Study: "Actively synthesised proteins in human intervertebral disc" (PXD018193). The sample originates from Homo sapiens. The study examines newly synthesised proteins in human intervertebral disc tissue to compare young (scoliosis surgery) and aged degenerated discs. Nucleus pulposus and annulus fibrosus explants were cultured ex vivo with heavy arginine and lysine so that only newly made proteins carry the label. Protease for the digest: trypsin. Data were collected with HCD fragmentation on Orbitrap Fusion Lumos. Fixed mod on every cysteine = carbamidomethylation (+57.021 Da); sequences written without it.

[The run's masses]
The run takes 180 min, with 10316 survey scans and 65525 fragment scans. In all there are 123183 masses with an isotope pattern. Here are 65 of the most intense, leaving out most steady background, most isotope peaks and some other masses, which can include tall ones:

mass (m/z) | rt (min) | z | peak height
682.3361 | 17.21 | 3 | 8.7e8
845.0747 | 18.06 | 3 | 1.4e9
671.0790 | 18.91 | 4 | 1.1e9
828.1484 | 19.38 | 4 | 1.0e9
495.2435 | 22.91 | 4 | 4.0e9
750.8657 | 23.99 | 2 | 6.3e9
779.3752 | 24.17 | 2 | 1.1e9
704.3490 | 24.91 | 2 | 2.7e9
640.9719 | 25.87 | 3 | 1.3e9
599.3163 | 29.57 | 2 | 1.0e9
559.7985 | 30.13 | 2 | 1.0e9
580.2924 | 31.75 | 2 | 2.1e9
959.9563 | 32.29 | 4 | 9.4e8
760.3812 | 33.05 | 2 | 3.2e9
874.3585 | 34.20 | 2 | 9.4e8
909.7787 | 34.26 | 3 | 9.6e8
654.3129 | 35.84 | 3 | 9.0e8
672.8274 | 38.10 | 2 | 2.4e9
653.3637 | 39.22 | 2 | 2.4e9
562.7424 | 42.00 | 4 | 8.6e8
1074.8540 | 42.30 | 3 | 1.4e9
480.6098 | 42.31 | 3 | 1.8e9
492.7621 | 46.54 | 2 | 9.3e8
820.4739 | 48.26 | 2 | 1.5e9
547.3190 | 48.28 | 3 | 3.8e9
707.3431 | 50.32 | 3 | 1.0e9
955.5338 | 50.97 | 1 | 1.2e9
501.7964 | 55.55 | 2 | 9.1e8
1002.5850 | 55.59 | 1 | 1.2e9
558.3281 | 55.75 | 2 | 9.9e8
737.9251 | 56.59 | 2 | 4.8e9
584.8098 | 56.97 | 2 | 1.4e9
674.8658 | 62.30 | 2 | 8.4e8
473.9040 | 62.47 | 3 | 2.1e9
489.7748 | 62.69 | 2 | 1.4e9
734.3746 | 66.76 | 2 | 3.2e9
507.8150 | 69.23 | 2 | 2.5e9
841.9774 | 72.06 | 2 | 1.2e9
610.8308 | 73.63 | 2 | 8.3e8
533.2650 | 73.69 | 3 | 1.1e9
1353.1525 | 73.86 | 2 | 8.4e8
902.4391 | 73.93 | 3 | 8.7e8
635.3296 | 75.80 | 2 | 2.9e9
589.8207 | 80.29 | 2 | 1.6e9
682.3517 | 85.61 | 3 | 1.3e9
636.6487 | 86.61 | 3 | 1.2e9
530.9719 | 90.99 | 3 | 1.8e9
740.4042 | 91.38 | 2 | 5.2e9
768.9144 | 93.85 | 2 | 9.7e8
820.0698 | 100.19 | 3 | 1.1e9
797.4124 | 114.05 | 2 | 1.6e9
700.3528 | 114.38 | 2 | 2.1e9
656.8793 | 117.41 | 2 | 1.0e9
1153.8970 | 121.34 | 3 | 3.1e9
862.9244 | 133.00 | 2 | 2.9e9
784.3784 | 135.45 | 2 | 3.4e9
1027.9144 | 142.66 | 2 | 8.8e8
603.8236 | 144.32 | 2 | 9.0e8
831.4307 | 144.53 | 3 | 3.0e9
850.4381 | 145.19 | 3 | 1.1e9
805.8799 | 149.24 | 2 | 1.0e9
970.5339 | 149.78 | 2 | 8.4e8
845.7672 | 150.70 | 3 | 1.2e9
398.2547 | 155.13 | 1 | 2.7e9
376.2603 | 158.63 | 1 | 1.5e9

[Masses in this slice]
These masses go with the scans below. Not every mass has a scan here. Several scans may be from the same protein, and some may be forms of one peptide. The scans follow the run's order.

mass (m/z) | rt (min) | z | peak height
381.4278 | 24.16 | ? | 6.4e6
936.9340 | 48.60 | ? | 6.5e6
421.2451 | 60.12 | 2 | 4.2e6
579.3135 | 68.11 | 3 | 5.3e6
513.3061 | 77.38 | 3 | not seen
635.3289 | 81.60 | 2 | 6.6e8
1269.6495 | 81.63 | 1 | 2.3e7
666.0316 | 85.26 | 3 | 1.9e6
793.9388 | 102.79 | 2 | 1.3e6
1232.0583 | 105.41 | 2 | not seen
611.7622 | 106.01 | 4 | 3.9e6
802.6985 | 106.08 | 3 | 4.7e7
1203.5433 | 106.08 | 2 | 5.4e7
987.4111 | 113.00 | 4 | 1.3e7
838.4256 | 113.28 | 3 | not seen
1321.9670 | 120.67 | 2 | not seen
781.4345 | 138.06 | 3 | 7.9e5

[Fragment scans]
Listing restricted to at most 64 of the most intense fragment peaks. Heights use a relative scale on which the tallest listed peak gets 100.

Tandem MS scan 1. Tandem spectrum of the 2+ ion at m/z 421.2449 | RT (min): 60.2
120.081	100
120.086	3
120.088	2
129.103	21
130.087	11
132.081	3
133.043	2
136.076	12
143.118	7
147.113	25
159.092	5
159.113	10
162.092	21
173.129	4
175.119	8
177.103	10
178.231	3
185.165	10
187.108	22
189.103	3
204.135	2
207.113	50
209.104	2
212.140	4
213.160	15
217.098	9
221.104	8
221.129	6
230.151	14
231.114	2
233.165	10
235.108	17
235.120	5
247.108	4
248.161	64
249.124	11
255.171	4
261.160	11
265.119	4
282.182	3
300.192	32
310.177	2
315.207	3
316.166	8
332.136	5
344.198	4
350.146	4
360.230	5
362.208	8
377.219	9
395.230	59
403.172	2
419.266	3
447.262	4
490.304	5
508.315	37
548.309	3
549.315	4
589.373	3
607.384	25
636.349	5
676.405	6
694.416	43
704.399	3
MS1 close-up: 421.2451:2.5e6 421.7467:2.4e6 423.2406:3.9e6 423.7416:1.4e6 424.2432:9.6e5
What each peak is: y1 +K at 147.11; y2 +T at 248.16; y3 +F at 395.23; y4 +L at 508.32; y5 +V at 607.38; y6 +S at 694.42; b2 +FS at 235.11; b4 +VL at 447.26; y1-H2O at 129.10; y1-NH3 at 130.09; y2-H2O at 230.15; y3-H2O at 377.22; y4-H2O at 490.30; y5-H2O at 589.37; y6-H2O at 676.41; b2-H2O at 217.10; b3-H2O at 316.17; a2 at 207.11; a4 at 419.27; int SV-CO at 159.11; int VL-CO at 185.17; int SV at 187.11; int VL at 213.16; int FT-CO at 221.13; int FT-H2O at 231.11; int LF-CO at 233.17; int FT at 249.12; int LF at 261.16; int SVL-H2O at 282.18; int SVL at 300.19; int LFT-H2O at 344.20; int VLF at 360.23; int LFT at 362.21; imm. F at 120.08
Best candidate: FSVLFTK 99%
Source protein: Alpha-2-HS-glycoprotein (AHSG, P12763, Bos taurus), a common contaminant

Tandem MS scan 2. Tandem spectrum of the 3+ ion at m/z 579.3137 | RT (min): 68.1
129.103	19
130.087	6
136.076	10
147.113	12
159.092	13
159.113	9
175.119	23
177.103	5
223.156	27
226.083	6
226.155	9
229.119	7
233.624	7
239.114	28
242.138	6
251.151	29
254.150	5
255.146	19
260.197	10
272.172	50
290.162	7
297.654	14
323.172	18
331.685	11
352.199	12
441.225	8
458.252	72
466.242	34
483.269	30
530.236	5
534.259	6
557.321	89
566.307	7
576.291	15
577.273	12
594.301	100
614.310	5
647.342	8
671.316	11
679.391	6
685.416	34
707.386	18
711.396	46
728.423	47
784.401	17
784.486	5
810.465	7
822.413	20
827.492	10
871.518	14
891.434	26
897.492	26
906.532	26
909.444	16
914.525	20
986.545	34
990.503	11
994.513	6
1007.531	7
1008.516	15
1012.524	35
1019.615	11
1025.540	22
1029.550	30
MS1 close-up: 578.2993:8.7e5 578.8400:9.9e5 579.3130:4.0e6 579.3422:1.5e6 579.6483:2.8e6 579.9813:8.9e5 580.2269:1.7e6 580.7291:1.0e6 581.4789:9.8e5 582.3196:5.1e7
What each peak is: y1 +R at 175.12; y2 +P at 272.17; y3 +W at 458.25; y4 +V at 557.32; y5 +K[Carbamyl] at 728.42; y6 +V at 827.49; y7 +S at 914.53; y8 +D at 1029.55; b2 +HT at 239.11; b3 +L at 352.20; b4 +N at 466.24; b4++ at 233.62; b5 +Q at 594.30; b5++ at 297.65; b6 +I at 707.39; b7 +D at 822.41; b8 +S at 909.44; b9 +V at 1008.52; y2-NH3 at 255.15; y3-NH3 at 441.23; y5-NH3 at 711.40; y6-NH3 at 810.47; y7-NH3 at 897.49; y8-NH3 at 1012.52; b5-H2O at 576.29; b5-NH3 at 577.27; b8-H2O at 891.43; b9-H2O at 990.50; a5 at 566.31; a6 at 679.39; int ID at 229.12; imm. W at 159.09
Best candidate: HTLNQIDSVK[Carbamyl]VWPR 90%
Source protein: Alpha-2-HS-glycoprotein (AHSG, P12763, Bos taurus), a common contaminant

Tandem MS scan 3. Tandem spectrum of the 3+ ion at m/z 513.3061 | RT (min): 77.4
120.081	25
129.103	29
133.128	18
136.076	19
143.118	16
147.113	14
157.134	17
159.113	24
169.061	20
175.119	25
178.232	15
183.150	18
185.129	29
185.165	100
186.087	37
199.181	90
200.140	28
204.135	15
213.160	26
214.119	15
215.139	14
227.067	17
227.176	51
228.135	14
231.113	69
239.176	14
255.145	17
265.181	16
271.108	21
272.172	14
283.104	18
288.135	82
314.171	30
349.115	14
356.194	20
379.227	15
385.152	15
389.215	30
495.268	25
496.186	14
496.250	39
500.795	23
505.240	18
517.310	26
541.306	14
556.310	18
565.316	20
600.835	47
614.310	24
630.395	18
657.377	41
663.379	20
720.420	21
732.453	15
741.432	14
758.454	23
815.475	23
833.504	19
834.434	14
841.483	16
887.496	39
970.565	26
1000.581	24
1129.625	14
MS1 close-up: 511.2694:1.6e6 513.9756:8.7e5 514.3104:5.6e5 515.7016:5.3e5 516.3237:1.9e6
What each peak is: y2 +NK[Label:2H(4)] at 265.18; y3 +N at 379.23; y6 +DLL at 720.42; y7 +L at 833.50; y8 +H at 970.57; y11++ +NLQ at 663.38; b2 +LV at 213.16; y1-H2O at 133.13; y9-NH3++ at 541.31; a2 at 185.17
Best candidate: LVNLQHLDLLNNK[Label:2H(4)] 75%
Source protein: Leucine-rich repeat-containing protein 59 (LRRC59, Q96AG4), if the peptide is right

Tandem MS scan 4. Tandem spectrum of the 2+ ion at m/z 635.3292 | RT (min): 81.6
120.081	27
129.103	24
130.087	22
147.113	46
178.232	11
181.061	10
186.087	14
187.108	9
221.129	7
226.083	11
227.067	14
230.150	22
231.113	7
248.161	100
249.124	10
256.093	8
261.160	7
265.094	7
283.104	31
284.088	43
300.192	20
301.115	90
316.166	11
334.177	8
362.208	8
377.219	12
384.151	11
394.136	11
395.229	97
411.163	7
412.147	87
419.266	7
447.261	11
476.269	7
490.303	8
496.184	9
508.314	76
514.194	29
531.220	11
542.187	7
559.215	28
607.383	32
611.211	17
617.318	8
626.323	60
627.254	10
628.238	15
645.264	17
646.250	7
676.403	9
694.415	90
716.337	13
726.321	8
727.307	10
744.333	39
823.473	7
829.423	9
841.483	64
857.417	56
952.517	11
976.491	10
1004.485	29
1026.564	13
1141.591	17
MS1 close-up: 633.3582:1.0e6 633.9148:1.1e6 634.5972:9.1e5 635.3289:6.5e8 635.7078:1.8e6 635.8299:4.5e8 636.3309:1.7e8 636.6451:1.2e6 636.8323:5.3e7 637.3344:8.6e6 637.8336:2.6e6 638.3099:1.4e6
Compared with scan 1, the neutral mass is about 428.17 Da heavier. The peaks in common include scan 1's y1, y2, y3, y4, y5 and y6.
What each peak is: y1 +K at 147.11; y2 +T at 248.16; y3 +F at 395.23; y4 +L at 508.31; y5 +V at 607.38; y6 +S at 694.42; y7 +F at 841.48; y9 +GQ at 1026.56; y10 +D at 1141.59; b3 +QDG at 301.12; y1-H2O at 129.10; y1-NH3 at 130.09; y2-H2O at 230.15; y3-H2O at 377.22; y4-H2O at 490.30; y6-H2O at 676.40; y7-H2O at 823.47; y8-NH3 at 952.52; y8-H2O++ at 476.27; b2-H2O at 226.08; b2-NH3 at 227.07; b3-H2O at 283.10; b3-NH3 at 284.09; b4-H2O at 411.16; b4-NH3 at 412.15; b5-NH3 at 559.22; b6-H2O at 645.26; b6-NH3 at 646.25; b7-H2O at 744.33; b8-H2O at 857.42; b9-H2O at 1004.49; prec-H2O++ at 626.32; int GQ at 186.09; int SV at 187.11; int FT-CO at 221.13; int FT-H2O at 231.11; int FT at 249.12; int LF at 261.16; int SVL at 300.19; int FSV-H2O at 316.17; int FSV at 334.18; int LFT at 362.21; int FSVL at 447.26; imm. F at 120.08
Best candidate: QDGQFSVLFTK 99%
Source protein: Alpha-2-HS-glycoprotein (AHSG, P12763, Bos taurus), a common contaminant

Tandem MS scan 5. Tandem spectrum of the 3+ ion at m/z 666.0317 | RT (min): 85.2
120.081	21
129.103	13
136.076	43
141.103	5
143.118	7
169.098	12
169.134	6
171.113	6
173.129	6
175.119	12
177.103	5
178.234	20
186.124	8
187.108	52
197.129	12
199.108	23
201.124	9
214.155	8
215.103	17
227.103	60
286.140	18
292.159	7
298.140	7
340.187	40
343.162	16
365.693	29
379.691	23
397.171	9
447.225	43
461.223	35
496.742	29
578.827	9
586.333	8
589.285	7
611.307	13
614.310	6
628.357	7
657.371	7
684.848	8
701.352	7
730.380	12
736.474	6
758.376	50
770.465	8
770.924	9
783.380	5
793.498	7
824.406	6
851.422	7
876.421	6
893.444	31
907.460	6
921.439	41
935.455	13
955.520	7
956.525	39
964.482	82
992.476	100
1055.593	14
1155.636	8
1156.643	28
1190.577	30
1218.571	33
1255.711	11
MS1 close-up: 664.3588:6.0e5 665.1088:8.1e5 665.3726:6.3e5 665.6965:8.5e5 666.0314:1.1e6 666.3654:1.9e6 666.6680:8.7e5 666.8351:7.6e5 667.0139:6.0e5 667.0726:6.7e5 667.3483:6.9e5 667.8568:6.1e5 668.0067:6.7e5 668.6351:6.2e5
What each peak is: y6 at 770.47; y8 +GE at 956.53; y9 +V at 1055.59; y10 +T at 1156.64; y10++ at 578.83; y11 +V at 1255.71; y11++ at 628.36; y14++ +GDI at 770.92; b2 +DV at 215.10; b3 +Q at 343.16; a2 at 187.11
Best candidate: DVQIGDIVTVGECR[Label:13C(6)]PLSK[Label:2H(4)] 90%
Source protein: Small ribosomal subunit protein uS17 (RPS11, P62280)

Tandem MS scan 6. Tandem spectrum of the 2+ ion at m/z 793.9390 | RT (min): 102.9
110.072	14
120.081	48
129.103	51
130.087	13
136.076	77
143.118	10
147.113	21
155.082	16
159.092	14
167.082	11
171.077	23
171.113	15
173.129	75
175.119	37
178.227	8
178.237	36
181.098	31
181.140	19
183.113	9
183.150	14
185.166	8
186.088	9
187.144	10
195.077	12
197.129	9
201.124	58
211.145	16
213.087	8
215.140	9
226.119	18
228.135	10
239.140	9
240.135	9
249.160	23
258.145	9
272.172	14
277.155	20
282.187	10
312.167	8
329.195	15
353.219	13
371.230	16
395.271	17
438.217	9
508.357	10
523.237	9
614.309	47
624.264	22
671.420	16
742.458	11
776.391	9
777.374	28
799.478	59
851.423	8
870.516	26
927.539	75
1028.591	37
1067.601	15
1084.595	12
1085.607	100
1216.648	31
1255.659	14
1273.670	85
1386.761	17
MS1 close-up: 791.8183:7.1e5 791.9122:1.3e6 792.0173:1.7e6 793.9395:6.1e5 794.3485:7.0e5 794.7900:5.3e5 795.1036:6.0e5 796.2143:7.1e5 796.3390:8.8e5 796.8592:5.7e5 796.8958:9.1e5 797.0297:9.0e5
What each peak is: y1 +R[Label:13C(6)] at 181.14; y2 +T at 282.19; y3 +L at 395.27; y4 +I at 508.36; y5 +Y at 671.42; y6 +A at 742.46; y7 +G at 799.48; y8 +A at 870.52; y9 +G at 927.54; y10 +T at 1028.59; y11 +G at 1085.61; y12 +M at 1216.65; y13 +G at 1273.67; y14 +I at 1386.76; b2 +SI at 201.12; b4 +IG at 371.23; y11-H2O at 1067.60; y13-H2O at 1255.66; b2-H2O at 183.11; b4-H2O at 353.22; a2 at 173.13; int IG-CO at 143.12; int IG at 171.11; int GAG at 186.09; int LT-CO at 187.14; int LT-H2O at 197.13; int LT at 215.14; int YI-CO at 249.16; int YI at 277.16; imm. Y at 136.08
Best candidate: SIIGMGTGAGAYILTR[Label:13C(6)] 99%
Source protein: Protein NDRG1 (NDRG1, Q92597)

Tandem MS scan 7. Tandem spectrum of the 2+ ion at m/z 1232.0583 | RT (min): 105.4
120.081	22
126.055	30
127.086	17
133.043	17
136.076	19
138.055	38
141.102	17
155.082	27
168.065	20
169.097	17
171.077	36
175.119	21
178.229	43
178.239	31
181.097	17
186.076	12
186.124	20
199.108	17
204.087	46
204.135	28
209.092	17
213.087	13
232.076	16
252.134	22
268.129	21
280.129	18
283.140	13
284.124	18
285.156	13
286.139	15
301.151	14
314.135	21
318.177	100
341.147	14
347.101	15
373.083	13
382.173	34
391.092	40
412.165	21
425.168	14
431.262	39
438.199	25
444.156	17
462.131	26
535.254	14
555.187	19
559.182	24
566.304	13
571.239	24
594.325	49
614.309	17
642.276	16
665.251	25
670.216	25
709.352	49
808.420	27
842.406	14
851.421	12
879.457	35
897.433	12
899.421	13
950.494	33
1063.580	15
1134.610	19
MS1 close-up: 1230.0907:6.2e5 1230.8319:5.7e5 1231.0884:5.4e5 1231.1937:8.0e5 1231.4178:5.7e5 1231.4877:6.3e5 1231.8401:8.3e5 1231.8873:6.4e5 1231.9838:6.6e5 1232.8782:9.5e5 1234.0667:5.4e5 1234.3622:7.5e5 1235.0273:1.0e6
What each peak is: no assignments
Best candidate: unknown

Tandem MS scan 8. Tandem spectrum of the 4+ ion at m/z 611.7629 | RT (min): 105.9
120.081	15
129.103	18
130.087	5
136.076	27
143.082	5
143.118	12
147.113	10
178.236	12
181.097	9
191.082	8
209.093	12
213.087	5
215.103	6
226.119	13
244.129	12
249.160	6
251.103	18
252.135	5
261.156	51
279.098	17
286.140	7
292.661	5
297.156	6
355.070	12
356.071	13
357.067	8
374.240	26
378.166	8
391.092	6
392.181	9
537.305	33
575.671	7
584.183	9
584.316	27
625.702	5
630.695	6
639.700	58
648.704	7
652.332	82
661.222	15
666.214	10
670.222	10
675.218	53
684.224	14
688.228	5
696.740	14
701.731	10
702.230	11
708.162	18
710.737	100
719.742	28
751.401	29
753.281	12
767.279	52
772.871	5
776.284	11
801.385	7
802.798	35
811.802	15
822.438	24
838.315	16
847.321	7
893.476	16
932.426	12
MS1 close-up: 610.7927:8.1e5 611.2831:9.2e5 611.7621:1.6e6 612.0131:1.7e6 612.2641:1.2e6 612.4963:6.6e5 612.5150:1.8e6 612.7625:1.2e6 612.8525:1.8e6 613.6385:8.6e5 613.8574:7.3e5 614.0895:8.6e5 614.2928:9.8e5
What each peak is: y1 +K at 147.11; y2 +N at 261.16; y3 +I at 374.24; y4 +Y at 537.31; y5 +D at 652.33; y6 +V at 751.40; y7 +A at 822.44; y8 +A at 893.48; y14++ at 772.87; b6 at 688.23; y1-H2O at 129.10; y1-NH3 at 130.09; y2-NH3 at 244.13; b2-H2O at 209.09; b6-H2O at 670.22; int AVD at 286.14; int VDY at 378.17; int CDD at 391.09; int DYI at 392.18; imm. Y at 136.08
Best candidate: EPACDDPDTEQAALAAVDYINK + a calcium ion in place of two protons (+37.947 Da) (site open) 40%
Source protein: Alpha-2-HS-glycoprotein (AHSG, P12763, Bos taurus), a common contaminant, if the peptide is right

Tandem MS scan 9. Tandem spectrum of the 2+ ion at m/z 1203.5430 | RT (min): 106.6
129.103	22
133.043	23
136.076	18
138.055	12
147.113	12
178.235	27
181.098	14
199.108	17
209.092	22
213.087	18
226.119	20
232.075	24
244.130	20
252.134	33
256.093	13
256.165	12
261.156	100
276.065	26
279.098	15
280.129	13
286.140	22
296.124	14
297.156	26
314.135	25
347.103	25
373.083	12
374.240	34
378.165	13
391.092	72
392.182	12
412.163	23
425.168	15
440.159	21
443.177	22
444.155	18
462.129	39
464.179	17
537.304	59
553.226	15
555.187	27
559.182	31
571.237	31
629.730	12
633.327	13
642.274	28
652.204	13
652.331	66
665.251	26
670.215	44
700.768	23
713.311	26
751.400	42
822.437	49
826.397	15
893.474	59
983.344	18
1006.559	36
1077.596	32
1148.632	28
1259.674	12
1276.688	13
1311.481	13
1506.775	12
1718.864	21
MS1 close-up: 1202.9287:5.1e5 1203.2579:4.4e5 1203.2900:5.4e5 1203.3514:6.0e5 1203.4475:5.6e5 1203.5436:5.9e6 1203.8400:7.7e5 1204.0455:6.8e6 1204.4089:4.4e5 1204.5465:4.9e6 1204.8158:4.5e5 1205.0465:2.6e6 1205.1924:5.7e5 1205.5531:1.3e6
What each peak is: y1 +K at 147.11; y2 +N at 261.16; y3 +I at 374.24; y4 +Y at 537.30; y5 +D at 652.33; y6 +V at 751.40; y7 +A at 822.44; y8 +A at 893.47; y9 +L at 1006.56; y10 +A at 1077.60; y11 +A at 1148.63; y12 +Q at 1276.69; y14 +TE at 1506.78; y16 +PD at 1718.86; y1-H2O at 129.10; y2-NH3 at 244.13; y12-NH3 at 1259.67; b2-H2O at 209.09; b3-H2O at 280.13; b4-H2O at 440.16; b5-H2O at 555.19; b6-H2O at 670.22; b9-H2O at 983.34; b12-H2O at 1311.48; a2 at 199.11; int DP at 213.09; int AC at 232.08; int AAL at 256.17; int CD at 276.07; int DY at 279.10; int AVD at 286.14; int PDT-H2O at 296.12; int PDT at 314.14; int ACD at 347.10; int VDY at 378.17; int CDD at 391.09; int DYI at 392.18; int PDTE at 443.18; int PACD at 444.16; int ACDD at 462.13; int PACDD at 559.18; int PDTEQ at 571.24; int PDTEQA at 642.27; imm. C(cam) at 133.04; imm. Y at 136.08
Best candidate: EPACDDPDTEQAALAAVDYINK 99%
Source protein: Alpha-2-HS-glycoprotein (AHSG, P12763, Bos taurus), a common contaminant

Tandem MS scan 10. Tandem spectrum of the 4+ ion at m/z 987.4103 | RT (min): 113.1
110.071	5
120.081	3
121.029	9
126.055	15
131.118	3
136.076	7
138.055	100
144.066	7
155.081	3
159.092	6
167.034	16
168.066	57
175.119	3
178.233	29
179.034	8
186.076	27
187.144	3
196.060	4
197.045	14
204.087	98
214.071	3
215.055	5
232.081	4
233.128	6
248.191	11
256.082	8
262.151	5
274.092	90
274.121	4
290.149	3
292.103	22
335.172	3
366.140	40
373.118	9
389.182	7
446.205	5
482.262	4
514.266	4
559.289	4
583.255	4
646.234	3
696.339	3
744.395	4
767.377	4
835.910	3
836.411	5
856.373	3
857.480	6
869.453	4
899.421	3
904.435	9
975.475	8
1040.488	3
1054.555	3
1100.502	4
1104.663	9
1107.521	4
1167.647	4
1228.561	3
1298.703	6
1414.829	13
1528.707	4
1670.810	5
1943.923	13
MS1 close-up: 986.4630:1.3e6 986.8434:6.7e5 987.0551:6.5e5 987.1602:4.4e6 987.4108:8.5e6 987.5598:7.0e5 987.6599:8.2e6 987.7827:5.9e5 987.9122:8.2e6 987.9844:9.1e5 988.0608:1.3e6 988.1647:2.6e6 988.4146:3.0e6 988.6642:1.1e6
What each peak is: no assignments
Best candidate: none found

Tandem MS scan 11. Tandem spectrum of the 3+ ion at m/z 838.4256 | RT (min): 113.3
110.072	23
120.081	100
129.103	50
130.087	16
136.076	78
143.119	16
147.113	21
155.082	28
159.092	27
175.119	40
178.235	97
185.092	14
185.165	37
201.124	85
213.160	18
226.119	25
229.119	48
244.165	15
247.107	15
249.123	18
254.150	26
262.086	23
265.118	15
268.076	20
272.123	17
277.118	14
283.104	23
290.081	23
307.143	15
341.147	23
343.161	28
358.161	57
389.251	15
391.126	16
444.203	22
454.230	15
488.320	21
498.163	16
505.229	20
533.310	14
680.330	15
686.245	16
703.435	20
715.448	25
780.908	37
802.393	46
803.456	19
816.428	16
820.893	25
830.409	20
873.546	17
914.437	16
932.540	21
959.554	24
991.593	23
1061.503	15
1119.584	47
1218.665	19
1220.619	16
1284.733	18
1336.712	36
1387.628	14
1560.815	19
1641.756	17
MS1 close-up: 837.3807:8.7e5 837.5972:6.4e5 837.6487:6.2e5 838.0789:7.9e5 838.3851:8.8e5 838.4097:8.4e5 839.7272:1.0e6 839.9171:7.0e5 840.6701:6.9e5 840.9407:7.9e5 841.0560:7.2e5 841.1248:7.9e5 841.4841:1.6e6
What each peak is: y1 +K at 147.11; y4 +GGK at 389.25; y5 +V at 488.32; y8 +SLD at 803.46; y10 +GV at 959.55; y11 +C at 1119.58; y16 at 1560.82; y16++ at 780.91; y17++ +A at 816.43; b2 +DI at 229.12; b3 +E at 358.16; b4 +F at 505.23; y1-H2O at 129.10; y1-NH3 at 130.09; a2 at 201.12; int PSS at 272.12; int APSS at 343.16; imm. F at 120.08; imm. Y at 136.08
Best candidate: DIEFIYTAPSSAVCGVSLDVGGKK 99%
Source protein: Metalloproteinase inhibitor 2 (TIMP2, P16035)

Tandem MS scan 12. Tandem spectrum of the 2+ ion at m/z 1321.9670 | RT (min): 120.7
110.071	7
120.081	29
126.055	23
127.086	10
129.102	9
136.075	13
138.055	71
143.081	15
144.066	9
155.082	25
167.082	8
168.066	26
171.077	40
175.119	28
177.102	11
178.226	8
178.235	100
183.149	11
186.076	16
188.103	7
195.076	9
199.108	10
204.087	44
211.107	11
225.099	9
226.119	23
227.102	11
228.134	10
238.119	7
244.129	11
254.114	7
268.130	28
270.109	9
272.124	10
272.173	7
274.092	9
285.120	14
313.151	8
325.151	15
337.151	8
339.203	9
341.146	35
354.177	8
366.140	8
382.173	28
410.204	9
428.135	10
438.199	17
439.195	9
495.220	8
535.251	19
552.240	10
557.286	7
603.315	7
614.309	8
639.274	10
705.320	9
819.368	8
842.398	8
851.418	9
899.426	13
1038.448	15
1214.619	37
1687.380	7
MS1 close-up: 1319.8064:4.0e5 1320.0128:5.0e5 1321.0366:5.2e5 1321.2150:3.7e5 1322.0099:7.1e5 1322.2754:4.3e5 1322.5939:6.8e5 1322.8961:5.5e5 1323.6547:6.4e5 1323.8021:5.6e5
What each peak is: no assignments
Best candidate: unidentified

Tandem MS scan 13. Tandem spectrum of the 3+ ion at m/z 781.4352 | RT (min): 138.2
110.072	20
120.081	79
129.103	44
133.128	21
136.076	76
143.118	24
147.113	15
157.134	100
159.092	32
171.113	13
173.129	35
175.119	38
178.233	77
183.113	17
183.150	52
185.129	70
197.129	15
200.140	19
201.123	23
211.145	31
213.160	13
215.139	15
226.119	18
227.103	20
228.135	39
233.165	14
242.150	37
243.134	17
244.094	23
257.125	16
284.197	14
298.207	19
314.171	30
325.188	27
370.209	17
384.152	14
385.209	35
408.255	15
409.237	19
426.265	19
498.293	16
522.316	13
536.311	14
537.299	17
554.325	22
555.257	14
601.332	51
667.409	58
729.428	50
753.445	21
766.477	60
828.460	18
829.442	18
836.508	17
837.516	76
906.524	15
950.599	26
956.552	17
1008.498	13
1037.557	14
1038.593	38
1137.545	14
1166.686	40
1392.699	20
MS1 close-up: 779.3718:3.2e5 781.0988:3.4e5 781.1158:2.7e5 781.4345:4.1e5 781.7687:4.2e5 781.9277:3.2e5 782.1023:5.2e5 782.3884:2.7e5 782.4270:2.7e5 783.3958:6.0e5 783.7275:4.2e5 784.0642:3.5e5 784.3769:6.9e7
What each peak is: y2 +FK[Label:2H(4)] at 298.21; y3 +Q at 426.27; y4 +Q at 554.33; y5 +L at 667.41; y6 +V at 766.48; y7 +A at 837.52; y8 +L at 950.60; b2 +AI at 185.13; b3 +E at 314.17; b4 +A at 385.21; b5 +L at 498.29; b8 +K[Label:2H(4)]EF at 906.52; b13 at 1392.70; y1-H2O at 133.13; y3-H2O at 408.26; y3-NH3 at 409.24; y4-H2O at 536.31; y4-NH3 at 537.30; b16-H2O++ at 829.44; a2 at 157.13; int GAL at 242.15; int DGA at 244.09; int LAV at 284.20; int LQQ at 370.21; imm. F at 120.08
Best candidate: AIEALK[Label:2H(4)]EFNEDGALAVLQQFK[Label:2H(4)] 99%
Source protein: Heterogeneous nuclear ribonucleoprotein Q (SYNCRIP, O60506)

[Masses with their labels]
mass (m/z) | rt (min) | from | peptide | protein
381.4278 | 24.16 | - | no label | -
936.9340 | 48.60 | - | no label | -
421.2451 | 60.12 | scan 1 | FSVLFTK | AHSG of Bos taurus, a contaminant
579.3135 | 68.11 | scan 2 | HTLNQIDSVK[Carbamyl]VWPR | AHSG of Bos taurus, a contaminant
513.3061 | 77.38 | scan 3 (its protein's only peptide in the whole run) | LVNLQHLDLLNNK[Label:2H(4)] (uncertain) | LRRC59, if the peptide is right (rests on one peptide)
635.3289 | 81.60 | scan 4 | QDGQFSVLFTK | AHSG of Bos taurus, a contaminant
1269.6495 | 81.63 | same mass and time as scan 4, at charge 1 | QDGQFSVLFTK | AHSG of Bos taurus, a contaminant
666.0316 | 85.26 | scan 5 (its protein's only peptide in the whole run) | DVQIGDIVTVGECR[Label:13C(6)]PLSK[Label:2H(4)] | RPS11 (rests on one peptide)
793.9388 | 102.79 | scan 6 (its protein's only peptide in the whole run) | SIIGMGTGAGAYILTR[Label:13C(6)] | NDRG1 (rests on one peptide)
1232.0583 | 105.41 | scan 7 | no label | -
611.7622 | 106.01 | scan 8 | EPACDDPDTEQAALAAVDYINK, carrying a calcium ion in place of two protons (+37.947 Da) at an undetermined site (only a guess) | AHSG of Bos taurus, a contaminant, if the peptide is right
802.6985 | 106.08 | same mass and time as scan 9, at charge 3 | EPACDDPDTEQAALAAVDYINK | AHSG of Bos taurus, a contaminant
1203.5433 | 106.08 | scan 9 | EPACDDPDTEQAALAAVDYINK | AHSG of Bos taurus, a contaminant
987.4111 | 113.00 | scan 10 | no label | -
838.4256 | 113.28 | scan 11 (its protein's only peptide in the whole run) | DIEFIYTAPSSAVCGVSLDVGGKK | TIMP2 (rests on one peptide)
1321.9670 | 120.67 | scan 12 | no label | -
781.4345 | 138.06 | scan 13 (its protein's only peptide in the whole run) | AIEALK[Label:2H(4)]EFNEDGALAVLQQFK[Label:2H(4)] | SYNCRIP (rests on one peptide)

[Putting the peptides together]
- Scans 1, 2, 4 and 9: 4 peptides of Alpha-2-HS-glycoprotein (AHSG, P12763, Bos taurus), a common contaminant. These scans cover residues 29-50, 58-71 and 121-131 of its 359 residues. Scan 8 may belong here too.